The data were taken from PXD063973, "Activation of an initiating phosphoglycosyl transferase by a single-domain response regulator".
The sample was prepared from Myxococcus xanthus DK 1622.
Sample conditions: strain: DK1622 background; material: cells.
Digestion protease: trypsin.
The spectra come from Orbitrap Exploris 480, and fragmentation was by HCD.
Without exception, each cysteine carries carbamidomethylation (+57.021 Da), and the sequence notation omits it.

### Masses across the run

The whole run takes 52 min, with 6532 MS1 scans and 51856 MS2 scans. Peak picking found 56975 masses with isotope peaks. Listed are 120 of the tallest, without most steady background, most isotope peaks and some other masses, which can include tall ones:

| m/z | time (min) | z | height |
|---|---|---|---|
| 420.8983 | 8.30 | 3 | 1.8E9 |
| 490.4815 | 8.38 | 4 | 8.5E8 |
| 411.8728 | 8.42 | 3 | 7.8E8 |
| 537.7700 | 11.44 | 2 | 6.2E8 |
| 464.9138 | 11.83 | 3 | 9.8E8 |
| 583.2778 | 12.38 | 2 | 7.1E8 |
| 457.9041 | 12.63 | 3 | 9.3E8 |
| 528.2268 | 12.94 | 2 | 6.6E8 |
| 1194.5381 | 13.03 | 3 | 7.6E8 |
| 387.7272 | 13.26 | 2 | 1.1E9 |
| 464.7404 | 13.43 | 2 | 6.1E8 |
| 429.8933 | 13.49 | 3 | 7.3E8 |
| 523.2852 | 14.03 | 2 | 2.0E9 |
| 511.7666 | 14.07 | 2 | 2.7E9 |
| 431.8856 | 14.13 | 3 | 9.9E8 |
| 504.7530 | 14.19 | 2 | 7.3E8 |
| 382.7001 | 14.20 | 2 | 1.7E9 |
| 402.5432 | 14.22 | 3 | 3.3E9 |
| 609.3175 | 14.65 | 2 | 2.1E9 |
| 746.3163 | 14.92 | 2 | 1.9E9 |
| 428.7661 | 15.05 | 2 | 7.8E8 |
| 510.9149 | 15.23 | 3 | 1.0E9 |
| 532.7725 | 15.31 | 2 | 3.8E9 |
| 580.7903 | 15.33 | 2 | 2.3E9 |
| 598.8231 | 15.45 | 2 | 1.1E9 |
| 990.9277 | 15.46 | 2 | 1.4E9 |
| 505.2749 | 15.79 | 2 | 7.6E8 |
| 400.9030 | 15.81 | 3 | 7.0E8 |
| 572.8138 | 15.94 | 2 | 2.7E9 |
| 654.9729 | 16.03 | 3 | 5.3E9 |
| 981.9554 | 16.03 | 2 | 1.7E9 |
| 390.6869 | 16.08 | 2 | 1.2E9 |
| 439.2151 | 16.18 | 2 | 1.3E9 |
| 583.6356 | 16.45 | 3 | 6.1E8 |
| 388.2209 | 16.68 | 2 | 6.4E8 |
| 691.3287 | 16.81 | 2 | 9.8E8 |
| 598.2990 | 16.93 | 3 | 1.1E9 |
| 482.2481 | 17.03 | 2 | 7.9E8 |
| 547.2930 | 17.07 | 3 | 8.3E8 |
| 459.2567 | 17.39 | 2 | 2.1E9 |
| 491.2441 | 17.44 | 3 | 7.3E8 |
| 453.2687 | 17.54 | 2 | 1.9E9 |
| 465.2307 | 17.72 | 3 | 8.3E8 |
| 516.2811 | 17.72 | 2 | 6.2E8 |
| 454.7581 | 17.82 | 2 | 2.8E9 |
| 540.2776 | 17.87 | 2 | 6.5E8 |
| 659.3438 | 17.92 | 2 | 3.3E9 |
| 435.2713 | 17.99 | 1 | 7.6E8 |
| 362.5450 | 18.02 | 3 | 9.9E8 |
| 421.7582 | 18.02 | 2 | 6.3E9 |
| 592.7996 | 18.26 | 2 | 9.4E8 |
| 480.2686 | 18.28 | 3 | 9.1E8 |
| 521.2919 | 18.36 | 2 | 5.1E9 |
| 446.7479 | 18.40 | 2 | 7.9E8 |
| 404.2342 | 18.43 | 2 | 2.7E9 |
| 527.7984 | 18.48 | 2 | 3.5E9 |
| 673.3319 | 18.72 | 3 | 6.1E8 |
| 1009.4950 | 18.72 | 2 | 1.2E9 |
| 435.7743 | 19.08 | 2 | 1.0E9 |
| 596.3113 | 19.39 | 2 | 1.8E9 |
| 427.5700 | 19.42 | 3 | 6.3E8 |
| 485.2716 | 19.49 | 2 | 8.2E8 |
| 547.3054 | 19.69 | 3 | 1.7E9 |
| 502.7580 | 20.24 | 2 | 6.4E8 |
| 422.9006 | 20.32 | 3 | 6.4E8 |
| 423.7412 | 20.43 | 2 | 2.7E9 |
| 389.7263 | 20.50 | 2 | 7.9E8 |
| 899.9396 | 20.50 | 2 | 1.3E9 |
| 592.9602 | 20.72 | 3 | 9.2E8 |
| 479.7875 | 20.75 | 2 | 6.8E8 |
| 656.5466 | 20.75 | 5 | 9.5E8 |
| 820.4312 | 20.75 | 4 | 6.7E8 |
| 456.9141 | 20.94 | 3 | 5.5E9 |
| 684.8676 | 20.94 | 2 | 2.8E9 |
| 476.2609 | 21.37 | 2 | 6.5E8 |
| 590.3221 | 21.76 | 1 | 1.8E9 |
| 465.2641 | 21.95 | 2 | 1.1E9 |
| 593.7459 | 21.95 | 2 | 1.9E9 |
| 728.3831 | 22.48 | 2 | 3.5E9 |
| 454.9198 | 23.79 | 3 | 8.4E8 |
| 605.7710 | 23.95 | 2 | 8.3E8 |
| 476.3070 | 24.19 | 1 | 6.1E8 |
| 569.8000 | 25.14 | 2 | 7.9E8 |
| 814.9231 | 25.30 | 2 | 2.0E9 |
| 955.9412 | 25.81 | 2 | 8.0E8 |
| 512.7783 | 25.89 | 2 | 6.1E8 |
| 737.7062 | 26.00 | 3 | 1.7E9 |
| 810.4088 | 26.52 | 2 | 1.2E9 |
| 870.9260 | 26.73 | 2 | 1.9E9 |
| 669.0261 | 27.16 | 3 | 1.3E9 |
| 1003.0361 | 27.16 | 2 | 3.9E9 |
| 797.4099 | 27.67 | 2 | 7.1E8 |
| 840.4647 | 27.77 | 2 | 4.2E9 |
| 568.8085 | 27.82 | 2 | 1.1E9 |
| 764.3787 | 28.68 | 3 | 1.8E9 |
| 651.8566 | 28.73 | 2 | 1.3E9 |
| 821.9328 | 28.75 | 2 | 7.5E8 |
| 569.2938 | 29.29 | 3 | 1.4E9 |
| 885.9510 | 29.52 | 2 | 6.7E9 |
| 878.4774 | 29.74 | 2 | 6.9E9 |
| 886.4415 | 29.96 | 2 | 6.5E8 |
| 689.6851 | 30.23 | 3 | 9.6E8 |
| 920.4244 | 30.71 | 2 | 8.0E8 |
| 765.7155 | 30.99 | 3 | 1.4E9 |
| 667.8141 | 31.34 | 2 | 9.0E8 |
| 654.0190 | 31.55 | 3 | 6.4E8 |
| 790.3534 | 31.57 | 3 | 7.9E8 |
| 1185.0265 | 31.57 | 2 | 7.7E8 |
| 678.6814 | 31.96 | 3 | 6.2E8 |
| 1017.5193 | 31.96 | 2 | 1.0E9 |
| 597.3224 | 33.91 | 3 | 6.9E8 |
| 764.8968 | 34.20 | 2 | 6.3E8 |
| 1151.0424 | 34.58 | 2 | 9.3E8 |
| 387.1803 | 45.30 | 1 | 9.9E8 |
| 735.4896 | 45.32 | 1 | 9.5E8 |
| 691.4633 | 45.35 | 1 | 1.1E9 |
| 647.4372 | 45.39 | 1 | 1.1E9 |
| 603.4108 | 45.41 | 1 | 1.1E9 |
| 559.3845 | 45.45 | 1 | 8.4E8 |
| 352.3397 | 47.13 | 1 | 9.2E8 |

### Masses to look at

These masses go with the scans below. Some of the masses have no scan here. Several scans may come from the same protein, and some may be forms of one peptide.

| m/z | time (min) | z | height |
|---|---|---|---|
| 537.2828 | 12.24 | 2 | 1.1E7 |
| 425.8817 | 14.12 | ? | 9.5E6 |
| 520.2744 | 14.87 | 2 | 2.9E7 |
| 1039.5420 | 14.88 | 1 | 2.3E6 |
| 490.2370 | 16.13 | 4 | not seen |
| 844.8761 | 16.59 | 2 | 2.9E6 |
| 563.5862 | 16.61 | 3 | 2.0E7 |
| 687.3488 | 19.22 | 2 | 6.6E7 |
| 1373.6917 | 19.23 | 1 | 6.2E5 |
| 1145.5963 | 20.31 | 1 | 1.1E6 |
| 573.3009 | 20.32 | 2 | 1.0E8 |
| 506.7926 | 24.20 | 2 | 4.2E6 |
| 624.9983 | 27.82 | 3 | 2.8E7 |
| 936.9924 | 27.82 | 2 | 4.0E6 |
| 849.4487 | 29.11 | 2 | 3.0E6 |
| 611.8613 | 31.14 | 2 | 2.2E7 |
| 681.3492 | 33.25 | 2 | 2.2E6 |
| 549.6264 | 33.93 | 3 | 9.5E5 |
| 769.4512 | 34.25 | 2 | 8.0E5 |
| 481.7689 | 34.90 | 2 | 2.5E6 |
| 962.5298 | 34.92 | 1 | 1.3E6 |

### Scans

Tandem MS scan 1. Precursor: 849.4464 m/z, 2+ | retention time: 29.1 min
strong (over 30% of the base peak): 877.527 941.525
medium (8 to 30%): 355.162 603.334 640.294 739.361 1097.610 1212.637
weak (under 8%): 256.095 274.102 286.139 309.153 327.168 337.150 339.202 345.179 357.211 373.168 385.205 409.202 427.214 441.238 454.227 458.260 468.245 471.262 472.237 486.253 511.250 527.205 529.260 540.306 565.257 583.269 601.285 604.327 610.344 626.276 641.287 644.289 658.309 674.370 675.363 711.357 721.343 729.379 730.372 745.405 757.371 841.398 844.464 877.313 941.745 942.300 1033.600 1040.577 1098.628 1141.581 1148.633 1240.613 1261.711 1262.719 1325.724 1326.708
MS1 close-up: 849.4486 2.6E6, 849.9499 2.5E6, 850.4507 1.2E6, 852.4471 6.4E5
Sequence: EGSVLDGVPVAAPALM[+15.9949]R
Confidence in the match: confident, 99%
Protein: Nucleoside triphosphate pyrophosphohydrolase (MXAN_4741, Q1D370)
Fragment ions: 603.334 [y5], 674.370 [y6], 745.405 [y7], 844.464 [y8], 941.525 [y9], 471.262 [y9²⁺], 1040.577 [y10], 1097.610 [y11], 1212.637 [y12], 1325.724 [y13], 274.102 [b3], 373.168 [b4], 486.253 [b5], 601.285 [b6], 658.309 [b7], 757.371 [b8], 877.527 [y9-CH4SO], 1148.633 [y12-CH4SO], 256.095 [b3-H2O], 355.162 [b4-H2O], 468.245 [b5-H2O], 583.269 [b6-H2O], 640.294 [b7-H2O], 739.361 [b8-H2O], 345.179 [a4], 458.260 [a5], 729.379 [a8], 286.139 [LDG internal], 339.202 [PVAA internal], 357.211 [GSVL internal], 385.205 [VLDG internal]

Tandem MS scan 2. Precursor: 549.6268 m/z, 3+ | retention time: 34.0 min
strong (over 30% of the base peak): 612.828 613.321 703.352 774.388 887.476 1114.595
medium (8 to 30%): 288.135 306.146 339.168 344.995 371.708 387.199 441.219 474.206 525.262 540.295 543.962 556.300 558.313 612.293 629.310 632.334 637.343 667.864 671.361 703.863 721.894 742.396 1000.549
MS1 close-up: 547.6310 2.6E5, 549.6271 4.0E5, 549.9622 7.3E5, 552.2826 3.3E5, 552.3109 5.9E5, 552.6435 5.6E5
Sequence: GFTVQNLLAYVHER
Confidence in the match: confident, 99%
Protein: DUF2378 family protein (MXAN_0658, Q1DEJ7)
Fragment ions: 441.219 [y3], 540.295 [y4], 703.352 [y5], 774.388 [y6], 887.476 [y7], 1000.549 [y8], 1114.595 [y9], 671.361 [y11²⁺], 721.894 [y12²⁺], 306.146 [b3], 612.828 [y10-H2O²⁺], 613.321 [y10-NH3²⁺], 288.135 [b3-H2O], 387.199 [b4-H2O], 629.310 [b6-H2O], 742.396 [b7-H2O]

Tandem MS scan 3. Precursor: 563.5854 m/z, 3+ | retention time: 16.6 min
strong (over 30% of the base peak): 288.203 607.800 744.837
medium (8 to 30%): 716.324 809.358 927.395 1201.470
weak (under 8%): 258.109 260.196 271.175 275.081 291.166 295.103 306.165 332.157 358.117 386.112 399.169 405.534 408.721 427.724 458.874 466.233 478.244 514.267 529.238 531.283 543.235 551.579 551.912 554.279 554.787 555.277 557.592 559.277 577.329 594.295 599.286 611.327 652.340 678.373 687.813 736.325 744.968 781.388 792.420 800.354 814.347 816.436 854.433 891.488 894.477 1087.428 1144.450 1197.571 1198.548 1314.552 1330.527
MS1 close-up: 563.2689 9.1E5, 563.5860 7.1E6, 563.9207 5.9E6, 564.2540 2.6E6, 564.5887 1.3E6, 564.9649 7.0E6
Sequence: AEGGCPWDREQDLR
Confidence in the match: confident, 99%
Protein: Nucleoside triphosphate pyrophosphohydrolase (MXAN_4741, Q1D370)
Fragment ions: 288.203 [y2], 531.283 [y4], 816.436 [y6], 408.721 [y6²⁺], 466.233 [y7²⁺], 559.277 [y8²⁺], 607.800 [y9²⁺], 687.813 [y10²⁺], 716.324 [y11²⁺], 744.837 [y12²⁺], 809.358 [y13²⁺], 258.109 [b3], 271.175 [y2-NH3], 514.267 [y4-NH3], 1197.571 [y9-NH3], 599.286 [y9-NH3²⁺], 736.325 [y12-NH3²⁺], 800.354 [y13-H2O²⁺], 275.081 [GGC internal], 399.169 [PWD internal], 529.238 [DREQ internal]

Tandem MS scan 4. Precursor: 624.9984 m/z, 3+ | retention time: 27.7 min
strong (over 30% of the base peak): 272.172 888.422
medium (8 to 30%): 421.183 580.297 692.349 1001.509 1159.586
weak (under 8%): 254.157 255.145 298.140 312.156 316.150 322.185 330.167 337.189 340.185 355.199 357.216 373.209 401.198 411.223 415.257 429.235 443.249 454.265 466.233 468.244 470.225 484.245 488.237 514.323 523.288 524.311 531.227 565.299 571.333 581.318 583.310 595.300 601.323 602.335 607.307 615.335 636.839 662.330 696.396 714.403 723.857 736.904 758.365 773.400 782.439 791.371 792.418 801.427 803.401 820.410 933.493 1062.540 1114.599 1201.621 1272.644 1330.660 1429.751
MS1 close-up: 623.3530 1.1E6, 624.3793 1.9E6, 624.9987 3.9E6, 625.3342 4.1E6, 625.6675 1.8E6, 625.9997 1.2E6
Sequence: TAVESLLPELQPHADPR
Confidence in the match: confident, 99%
Protein: DUF2378 family protein (MXAN_0658, Q1DEJ7)
Fragment ions: 272.172 [y2], 595.300 [y5], 692.349 [y6], 820.410 [y7], 933.493 [y8], 1062.540 [y9], 1159.586 [y10], 580.297 [y10²⁺], 636.839 [y11²⁺], 736.904 [y13²⁺], 401.198 [b4], 488.237 [b5], 601.323 [b6], 714.403 [b7], 801.427 [b15²⁺], 255.145 [y2-NH3], 470.225 [b5-H2O], 583.310 [b6-H2O], 696.396 [b7-H2O], 792.418 [b15-H2O²⁺], 373.209 [a4], 298.140 [VES-H2O internal], 312.156 [ESL-H2O internal], 316.150 [VES internal], 330.167 [ESL internal], 340.185 [LPE internal], 421.183 [PHAD internal], 429.235 [VESL internal], 443.249 [ESLL internal], 468.244 [PELQ internal], 565.299 [PELQP internal]

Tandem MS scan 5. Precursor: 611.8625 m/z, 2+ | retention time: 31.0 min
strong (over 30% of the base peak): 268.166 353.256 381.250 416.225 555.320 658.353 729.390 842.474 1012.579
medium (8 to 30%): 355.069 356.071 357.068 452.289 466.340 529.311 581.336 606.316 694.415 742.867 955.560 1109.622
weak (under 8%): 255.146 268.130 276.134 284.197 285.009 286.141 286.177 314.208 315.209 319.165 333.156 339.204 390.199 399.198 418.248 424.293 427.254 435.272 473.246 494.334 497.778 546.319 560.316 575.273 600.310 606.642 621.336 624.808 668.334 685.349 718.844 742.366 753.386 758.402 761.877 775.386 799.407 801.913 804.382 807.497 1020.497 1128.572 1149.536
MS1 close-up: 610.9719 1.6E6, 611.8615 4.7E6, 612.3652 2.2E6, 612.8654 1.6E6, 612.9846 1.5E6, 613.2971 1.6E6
Sequence: LPGILAEIPGSR
Confidence in the match: confident, 99%
Protein: Nucleoside triphosphate pyrophosphohydrolase (MXAN_4741, Q1D370)
Fragment ions: 416.225 [y4], 529.311 [y5], 658.353 [y6], 729.390 [y7], 842.474 [y8], 955.560 [y9], 1012.579 [y10], 555.320 [y11²⁺], 268.166 [b3], 381.250 [b4], 494.334 [b5], 694.415 [b7], 807.497 [b8], 399.198 [y4-NH3], 546.319 [y11-H2O²⁺], 353.256 [a4], 466.340 [a5], 284.197 [GIL internal], 427.254 [ILAE internal], 452.289 [PGILA internal]
Another precursor seems to contribute: TAILTSVEFDHADIFR, charge 3, m/z 612.32; its peaks: 286.177 [b3], 435.272 [y3], 621.336 [y5], 1020.497 [y8], 1149.536 [y9]

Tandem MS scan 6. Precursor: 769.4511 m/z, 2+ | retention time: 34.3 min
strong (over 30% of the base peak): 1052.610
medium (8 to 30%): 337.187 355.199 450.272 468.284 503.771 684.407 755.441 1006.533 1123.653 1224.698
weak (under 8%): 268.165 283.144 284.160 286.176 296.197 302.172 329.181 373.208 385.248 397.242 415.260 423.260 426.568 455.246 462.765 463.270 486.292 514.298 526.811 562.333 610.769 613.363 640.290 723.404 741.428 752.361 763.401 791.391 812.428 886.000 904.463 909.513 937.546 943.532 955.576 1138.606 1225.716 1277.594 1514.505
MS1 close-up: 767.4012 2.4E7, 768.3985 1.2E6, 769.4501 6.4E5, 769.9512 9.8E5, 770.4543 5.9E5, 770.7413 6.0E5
Sequence: LSLTAPSLAAVERLP
Confidence in the match: confident, 99%
Protein: Nucleoside triphosphate pyrophosphohydrolase (MXAN_4741, Q1D370)
Fragment ions: 514.298 [y4], 613.363 [y5], 684.407 [y6], 755.441 [y7], 1052.610 [y10], 526.811 [y10²⁺], 1123.653 [y11], 562.333 [y11²⁺], 1224.698 [y12], 415.260 [b4], 486.292 [b5], 937.546 [y9-H2O], 296.197 [b3-H2O], 397.242 [b4-H2O], 468.284 [b5-H2O], 268.165 [LTA-H2O internal], 284.160 [SLT-H2O internal], 286.176 [LTA internal], 302.172 [SLT internal], 373.208 [SLTA internal]

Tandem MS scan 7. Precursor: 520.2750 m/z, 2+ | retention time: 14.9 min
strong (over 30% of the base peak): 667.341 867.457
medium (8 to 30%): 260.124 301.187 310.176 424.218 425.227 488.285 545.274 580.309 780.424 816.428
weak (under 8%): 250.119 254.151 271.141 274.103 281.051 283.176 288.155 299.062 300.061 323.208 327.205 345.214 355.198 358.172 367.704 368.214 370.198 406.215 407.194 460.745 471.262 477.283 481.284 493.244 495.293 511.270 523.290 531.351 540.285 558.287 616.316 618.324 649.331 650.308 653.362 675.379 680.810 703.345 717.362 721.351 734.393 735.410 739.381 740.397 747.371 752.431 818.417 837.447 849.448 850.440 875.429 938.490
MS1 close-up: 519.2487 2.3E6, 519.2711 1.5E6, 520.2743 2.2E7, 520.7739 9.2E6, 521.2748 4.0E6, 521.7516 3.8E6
Sequence: TASLSGVNYK
Confidence in the match: confident, 99%
Protein: DUF2378 family protein (MXAN_0658, Q1DEJ7)
Fragment ions: 310.176 [y2], 424.218 [y3], 523.290 [y4], 580.309 [y5], 667.341 [y6], 780.424 [y7], 867.457 [y8], 938.490 [y9], 260.124 [b3], 407.194 [y3-NH3], 649.331 [y6-H2O], 650.308 [y6-NH3], 849.448 [y8-H2O], 425.227 [y8-H2O²⁺], 460.745 [y9-H2O²⁺], 355.198 [b4-H2O], 875.429 [b9-H2O], 511.270 [p-H2O²⁺], 271.141 [GVN internal], 288.155 [SLS internal], 358.172 [SGVN internal]

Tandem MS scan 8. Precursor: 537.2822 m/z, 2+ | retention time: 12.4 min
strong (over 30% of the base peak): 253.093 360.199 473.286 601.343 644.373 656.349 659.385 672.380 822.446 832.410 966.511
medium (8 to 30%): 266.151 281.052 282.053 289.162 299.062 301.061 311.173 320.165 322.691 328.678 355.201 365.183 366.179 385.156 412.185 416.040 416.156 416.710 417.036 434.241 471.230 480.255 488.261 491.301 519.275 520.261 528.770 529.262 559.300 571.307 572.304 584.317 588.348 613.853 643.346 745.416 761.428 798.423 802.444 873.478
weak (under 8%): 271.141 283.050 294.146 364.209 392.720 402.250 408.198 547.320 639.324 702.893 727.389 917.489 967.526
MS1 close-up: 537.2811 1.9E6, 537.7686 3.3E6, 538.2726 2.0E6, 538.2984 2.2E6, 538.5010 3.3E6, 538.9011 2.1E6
Sequence: EAAGTPTTGLR
Confidence in the match: confident, 99%
Protein: Nucleoside triphosphate pyrophosphohydrolase (MXAN_4741, Q1D370)
Fragment ions: 547.320 [y5], 644.373 [y6], 322.691 [y6²⁺], 745.416 [y7], 802.444 [y8], 873.478 [y9], 364.209 [y7-H2O²⁺], 392.720 [y8-H2O²⁺], 412.185 [b5-H2O], 528.770 [p-NH3²⁺]

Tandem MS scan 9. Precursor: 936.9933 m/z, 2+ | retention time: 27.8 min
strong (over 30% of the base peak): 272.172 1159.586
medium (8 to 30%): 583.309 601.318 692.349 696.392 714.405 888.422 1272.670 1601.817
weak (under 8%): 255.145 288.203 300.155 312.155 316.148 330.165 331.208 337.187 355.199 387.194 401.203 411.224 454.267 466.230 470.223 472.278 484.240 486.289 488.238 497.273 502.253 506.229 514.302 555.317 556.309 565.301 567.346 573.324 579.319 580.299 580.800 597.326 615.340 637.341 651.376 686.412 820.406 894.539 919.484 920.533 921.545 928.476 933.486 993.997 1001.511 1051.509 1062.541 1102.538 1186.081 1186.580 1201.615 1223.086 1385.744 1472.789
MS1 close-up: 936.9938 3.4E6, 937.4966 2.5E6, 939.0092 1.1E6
The same neutral mass as scan 4, in a different charge state and at about the same time. The peaks in common include scan 4's b7, y2, y6, y7, y8, y9, y10 and y10²⁺.
Sequence: TAVESLLPELQPHADPR
Confidence in the match: confident, 99%
Protein: DUF2378 family protein (MXAN_0658, Q1DEJ7)
Fragment ions: 272.172 [y2], 387.194 [y3], 692.349 [y6], 820.406 [y7], 933.486 [y8], 1062.541 [y9], 1159.586 [y10], 580.299 [y10²⁺], 1272.670 [y11], 1385.744 [y12], 1472.789 [y13], 401.203 [b4], 488.238 [b5], 601.318 [b6], 714.405 [b7], 1601.817 [b15], 255.145 [y2-NH3], 470.223 [b5-H2O], 583.309 [b6-H2O], 696.392 [b7-H2O], 573.324 [a6], 686.412 [a7], 928.476 [p-NH3²⁺], 300.155 [AVE internal], 312.155 [ESL-H2O internal], 316.148 [VES internal], 330.165 [ESL internal], 565.301 [PELQP internal], 580.800 [y10²⁺+i]

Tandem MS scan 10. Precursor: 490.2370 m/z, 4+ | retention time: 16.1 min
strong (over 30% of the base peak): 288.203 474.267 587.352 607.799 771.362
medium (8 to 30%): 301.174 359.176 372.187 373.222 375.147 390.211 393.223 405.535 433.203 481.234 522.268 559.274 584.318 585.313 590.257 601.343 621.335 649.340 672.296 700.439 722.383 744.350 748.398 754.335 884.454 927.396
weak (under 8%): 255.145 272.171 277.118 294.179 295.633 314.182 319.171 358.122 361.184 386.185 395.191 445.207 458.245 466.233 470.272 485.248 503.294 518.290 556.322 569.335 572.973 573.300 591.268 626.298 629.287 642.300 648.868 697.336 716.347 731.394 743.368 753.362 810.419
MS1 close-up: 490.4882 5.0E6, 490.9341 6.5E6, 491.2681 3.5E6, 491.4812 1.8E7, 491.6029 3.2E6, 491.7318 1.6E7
Relative to scan 3, this peptide measures about 269.18 Da heavier. Shared peaks include scan 3's y2, y7²⁺, y8²⁺ and y9²⁺.
Sequence: LRAEGGCPWDREQDLR
Confidence in the match: fairly confident, 90%
Protein: Nucleoside triphosphate pyrophosphohydrolase (MXAN_4741, Q1D370)
Fragment ions: 288.203 [y2], 466.233 [y7²⁺], 559.274 [y8²⁺], 607.799 [y9²⁺], 405.535 [y9³⁺], 470.272 [b4], 584.318 [b6], 744.350 [b7], 255.145 [b5-H2O²⁺], 556.322 [a6], 716.347 [a7]

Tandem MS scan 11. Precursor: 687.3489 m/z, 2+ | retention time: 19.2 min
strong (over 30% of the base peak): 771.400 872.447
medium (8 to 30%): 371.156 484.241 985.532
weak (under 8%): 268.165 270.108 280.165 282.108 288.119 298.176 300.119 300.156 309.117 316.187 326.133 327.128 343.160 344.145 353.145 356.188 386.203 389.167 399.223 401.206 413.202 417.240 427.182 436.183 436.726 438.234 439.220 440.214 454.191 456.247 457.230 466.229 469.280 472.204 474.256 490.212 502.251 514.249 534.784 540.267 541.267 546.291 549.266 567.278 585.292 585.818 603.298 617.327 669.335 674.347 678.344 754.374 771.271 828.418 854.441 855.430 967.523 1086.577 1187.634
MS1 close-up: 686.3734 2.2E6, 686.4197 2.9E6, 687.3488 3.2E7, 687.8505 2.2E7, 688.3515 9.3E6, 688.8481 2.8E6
Sequence: ADTTLTPGAELER
Confidence in the match: confident, 99%
Protein: Nucleoside triphosphate pyrophosphohydrolase (MXAN_4741, Q1D370)
Fragment ions: 546.291 [y4], 617.327 [y5], 674.347 [y6], 771.400 [y7], 386.203 [y7²⁺], 872.447 [y8], 436.726 [y8²⁺], 985.532 [y9], 1086.577 [y10], 1187.634 [y11], 288.119 [b3], 389.167 [b4], 502.251 [b5], 603.298 [b6], 828.418 [b9], 754.374 [y7-NH3], 854.441 [y8-H2O], 855.430 [y8-NH3], 967.523 [y9-H2O], 534.784 [y10-H2O²⁺], 270.108 [b3-H2O], 371.156 [b4-H2O], 484.241 [b5-H2O], 585.292 [b6-H2O], 474.256 [a5], 678.344 [p-H2O²⁺], 298.176 [TTL-H2O internal], 316.187 [TTL internal]

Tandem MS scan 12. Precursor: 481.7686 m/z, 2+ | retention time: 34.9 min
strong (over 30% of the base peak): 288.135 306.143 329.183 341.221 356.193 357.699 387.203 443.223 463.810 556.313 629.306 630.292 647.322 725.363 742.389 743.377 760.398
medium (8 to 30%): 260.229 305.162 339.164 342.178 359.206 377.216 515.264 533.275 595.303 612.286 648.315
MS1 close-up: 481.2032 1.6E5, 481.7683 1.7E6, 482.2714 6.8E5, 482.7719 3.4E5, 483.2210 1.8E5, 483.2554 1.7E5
Sequence: GFTVQNLLA
Confidence in the match: fairly confident, 95%
Protein: DUF2378 family protein (MXAN_0658, Q1DEJ7)
Fragment ions: 306.143 [b3], 533.275 [b5], 647.322 [b6], 760.398 [b7], 288.135 [b3-H2O], 387.203 [b4-H2O], 515.264 [b5-H2O], 629.306 [b6-H2O], 630.292 [b6-NH3], 742.389 [b7-H2O], 743.377 [b7-NH3], 329.183 [TVQ internal], 341.221 [NLL internal], 342.178 [VQN internal], 356.193 [QNL internal], 443.223 [TVQN internal]

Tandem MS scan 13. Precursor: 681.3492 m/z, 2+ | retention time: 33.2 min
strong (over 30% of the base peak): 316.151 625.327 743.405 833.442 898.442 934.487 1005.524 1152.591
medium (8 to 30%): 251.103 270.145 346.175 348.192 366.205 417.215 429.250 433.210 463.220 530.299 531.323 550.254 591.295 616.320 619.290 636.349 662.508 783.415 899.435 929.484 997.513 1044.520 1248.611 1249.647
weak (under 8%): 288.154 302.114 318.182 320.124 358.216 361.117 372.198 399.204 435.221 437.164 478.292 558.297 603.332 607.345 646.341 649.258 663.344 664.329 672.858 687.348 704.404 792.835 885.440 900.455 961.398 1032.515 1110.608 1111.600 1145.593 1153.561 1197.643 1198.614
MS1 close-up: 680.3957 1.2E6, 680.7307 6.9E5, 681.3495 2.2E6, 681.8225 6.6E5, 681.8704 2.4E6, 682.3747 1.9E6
Sequence: IGFDWPDVASVR
Confidence in the match: confident, 99%
Protein: Nucleoside triphosphate pyrophosphohydrolase (MXAN_4741, Q1D370)
Fragment ions: 531.323 [y5], 646.341 [y6], 743.405 [y7], 929.484 [y8], 1044.520 [y9], 1248.611 [y11], 318.182 [b3], 433.210 [b4], 619.290 [b5], 591.295 [a5]

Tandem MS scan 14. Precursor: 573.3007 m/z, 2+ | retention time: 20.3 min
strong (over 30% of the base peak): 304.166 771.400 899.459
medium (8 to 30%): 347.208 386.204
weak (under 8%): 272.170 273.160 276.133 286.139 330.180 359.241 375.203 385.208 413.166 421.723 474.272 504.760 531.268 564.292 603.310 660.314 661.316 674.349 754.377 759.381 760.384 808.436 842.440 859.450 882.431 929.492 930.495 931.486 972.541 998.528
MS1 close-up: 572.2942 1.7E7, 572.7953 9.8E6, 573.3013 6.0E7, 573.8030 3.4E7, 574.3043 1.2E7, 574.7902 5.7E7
Sequence: FVGAPAEDALR
Confidence in the match: confident, 99%
Protein: Nucleoside triphosphate pyrophosphohydrolase (MXAN_4741, Q1D370)
Fragment ions: 359.241 [y3], 474.272 [y4], 603.310 [y5], 674.349 [y6], 771.400 [y7], 386.204 [y7²⁺], 842.440 [y8], 421.723 [y8²⁺], 899.459 [y9], 998.528 [y10], 304.166 [b3], 375.203 [b4], 754.377 [y7-NH3], 882.431 [y9-NH3], 347.208 [a4], 564.292 [p-H2O²⁺], 413.166 [PAED internal]
Another precursor seems to contribute: DVAVVEQMPR, charge 2, m/z 572.30; its peaks: 272.170 [y2], 286.139 [b3], 385.208 [b4], 531.268 [y4], 660.314 [y5], 759.381 [y6], 929.492 [y8]

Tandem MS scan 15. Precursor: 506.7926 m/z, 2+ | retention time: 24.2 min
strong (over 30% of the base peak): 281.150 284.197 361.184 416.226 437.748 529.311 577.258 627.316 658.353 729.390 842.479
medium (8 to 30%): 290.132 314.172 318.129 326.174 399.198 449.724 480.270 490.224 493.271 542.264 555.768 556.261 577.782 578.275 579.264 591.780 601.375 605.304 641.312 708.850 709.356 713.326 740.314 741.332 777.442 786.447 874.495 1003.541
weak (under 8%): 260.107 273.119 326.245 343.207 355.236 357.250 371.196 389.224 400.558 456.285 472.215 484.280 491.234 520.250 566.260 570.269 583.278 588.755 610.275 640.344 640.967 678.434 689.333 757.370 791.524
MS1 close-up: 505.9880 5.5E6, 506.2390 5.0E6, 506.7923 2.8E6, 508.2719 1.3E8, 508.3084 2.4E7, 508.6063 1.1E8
Relative to scan 5, the neutral mass is about 210.14 Da lighter. Shared peaks include scan 5's y4, y5, y6, y7 and y8. Shifted by that mass: scan 5's b5 to 284.197 (b3 here), b7 to 484.280 (b5 here).
Sequence: GILAEIPGSR
Confidence in the match: confident, 99%
Protein: Nucleoside triphosphate pyrophosphohydrolase (MXAN_4741, Q1D370)
Fragment ions: 416.226 [y4], 529.311 [y5], 658.353 [y6], 729.390 [y7], 842.479 [y8], 284.197 [b3], 355.236 [b4], 484.280 [b5], 399.198 [y4-NH3], 640.344 [y6-H2O], 456.285 [a5], 314.172 [LAE internal]

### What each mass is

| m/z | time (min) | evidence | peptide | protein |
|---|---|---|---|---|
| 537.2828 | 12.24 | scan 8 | EAAGTPTTGLR | Nucleoside triphosphate pyrophosphohydrolase (Q1D370) |
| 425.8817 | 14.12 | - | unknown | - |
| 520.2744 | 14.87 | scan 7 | TASLSGVNYK | DUF2378 family protein (Q1DEJ7) |
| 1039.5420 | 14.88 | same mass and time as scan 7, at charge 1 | TASLSGVNYK | DUF2378 family protein (Q1DEJ7) |
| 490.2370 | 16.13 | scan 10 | LRAEGGCPWDREQDLR | Nucleoside triphosphate pyrophosphohydrolase (Q1D370) |
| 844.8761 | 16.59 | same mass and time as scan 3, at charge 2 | AEGGCPWDREQDLR | Nucleoside triphosphate pyrophosphohydrolase (Q1D370) |
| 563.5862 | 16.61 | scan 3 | AEGGCPWDREQDLR | Nucleoside triphosphate pyrophosphohydrolase (Q1D370) |
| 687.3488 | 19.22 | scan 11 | ADTTLTPGAELER | Nucleoside triphosphate pyrophosphohydrolase (Q1D370) |
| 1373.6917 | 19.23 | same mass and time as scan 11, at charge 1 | ADTTLTPGAELER | Nucleoside triphosphate pyrophosphohydrolase (Q1D370) |
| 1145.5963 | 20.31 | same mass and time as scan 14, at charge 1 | FVGAPAEDALR | Nucleoside triphosphate pyrophosphohydrolase (Q1D370) |
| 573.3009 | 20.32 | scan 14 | FVGAPAEDALR | Nucleoside triphosphate pyrophosphohydrolase (Q1D370) |
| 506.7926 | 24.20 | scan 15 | GILAEIPGSR | Nucleoside triphosphate pyrophosphohydrolase (Q1D370) |
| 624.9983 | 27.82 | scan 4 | TAVESLLPELQPHADPR | DUF2378 family protein (Q1DEJ7) |
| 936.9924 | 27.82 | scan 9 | TAVESLLPELQPHADPR | DUF2378 family protein (Q1DEJ7) |
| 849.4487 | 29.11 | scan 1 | EGSVLDGVPVAAPALM[+15.9949]R | Nucleoside triphosphate pyrophosphohydrolase (Q1D370) |
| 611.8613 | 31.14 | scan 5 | LPGILAEIPGSR | Nucleoside triphosphate pyrophosphohydrolase (Q1D370) |
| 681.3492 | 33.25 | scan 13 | IGFDWPDVASVR | Nucleoside triphosphate pyrophosphohydrolase (Q1D370) |
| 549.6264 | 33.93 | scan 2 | GFTVQNLLAYVHER | DUF2378 family protein (Q1DEJ7) |
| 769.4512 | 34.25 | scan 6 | LSLTAPSLAAVERLP | Nucleoside triphosphate pyrophosphohydrolase (Q1D370) |
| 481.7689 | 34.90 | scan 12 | GFTVQNLLA | DUF2378 family protein (Q1DEJ7) |
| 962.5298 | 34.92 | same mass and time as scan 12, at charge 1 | GFTVQNLLA | DUF2378 family protein (Q1DEJ7) |

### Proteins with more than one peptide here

- Scans 1, 3, 5, 6, 8, 10, 11, 13, 14 and 15: 10 peptides of Nucleoside triphosphate pyrophosphohydrolase (MXAN_4741, Q1D370). These scans cover residues 2-14, 22-37, 142-158, 169-180, 219-229 and 335-370 of its 396 residues.
- Scans 2, 4, 7, 9 and 12: 4 peptides of DUF2378 family protein (MXAN_0658, Q1DEJ7). These scans cover residues 2-25 and 33-49 of its 189 residues.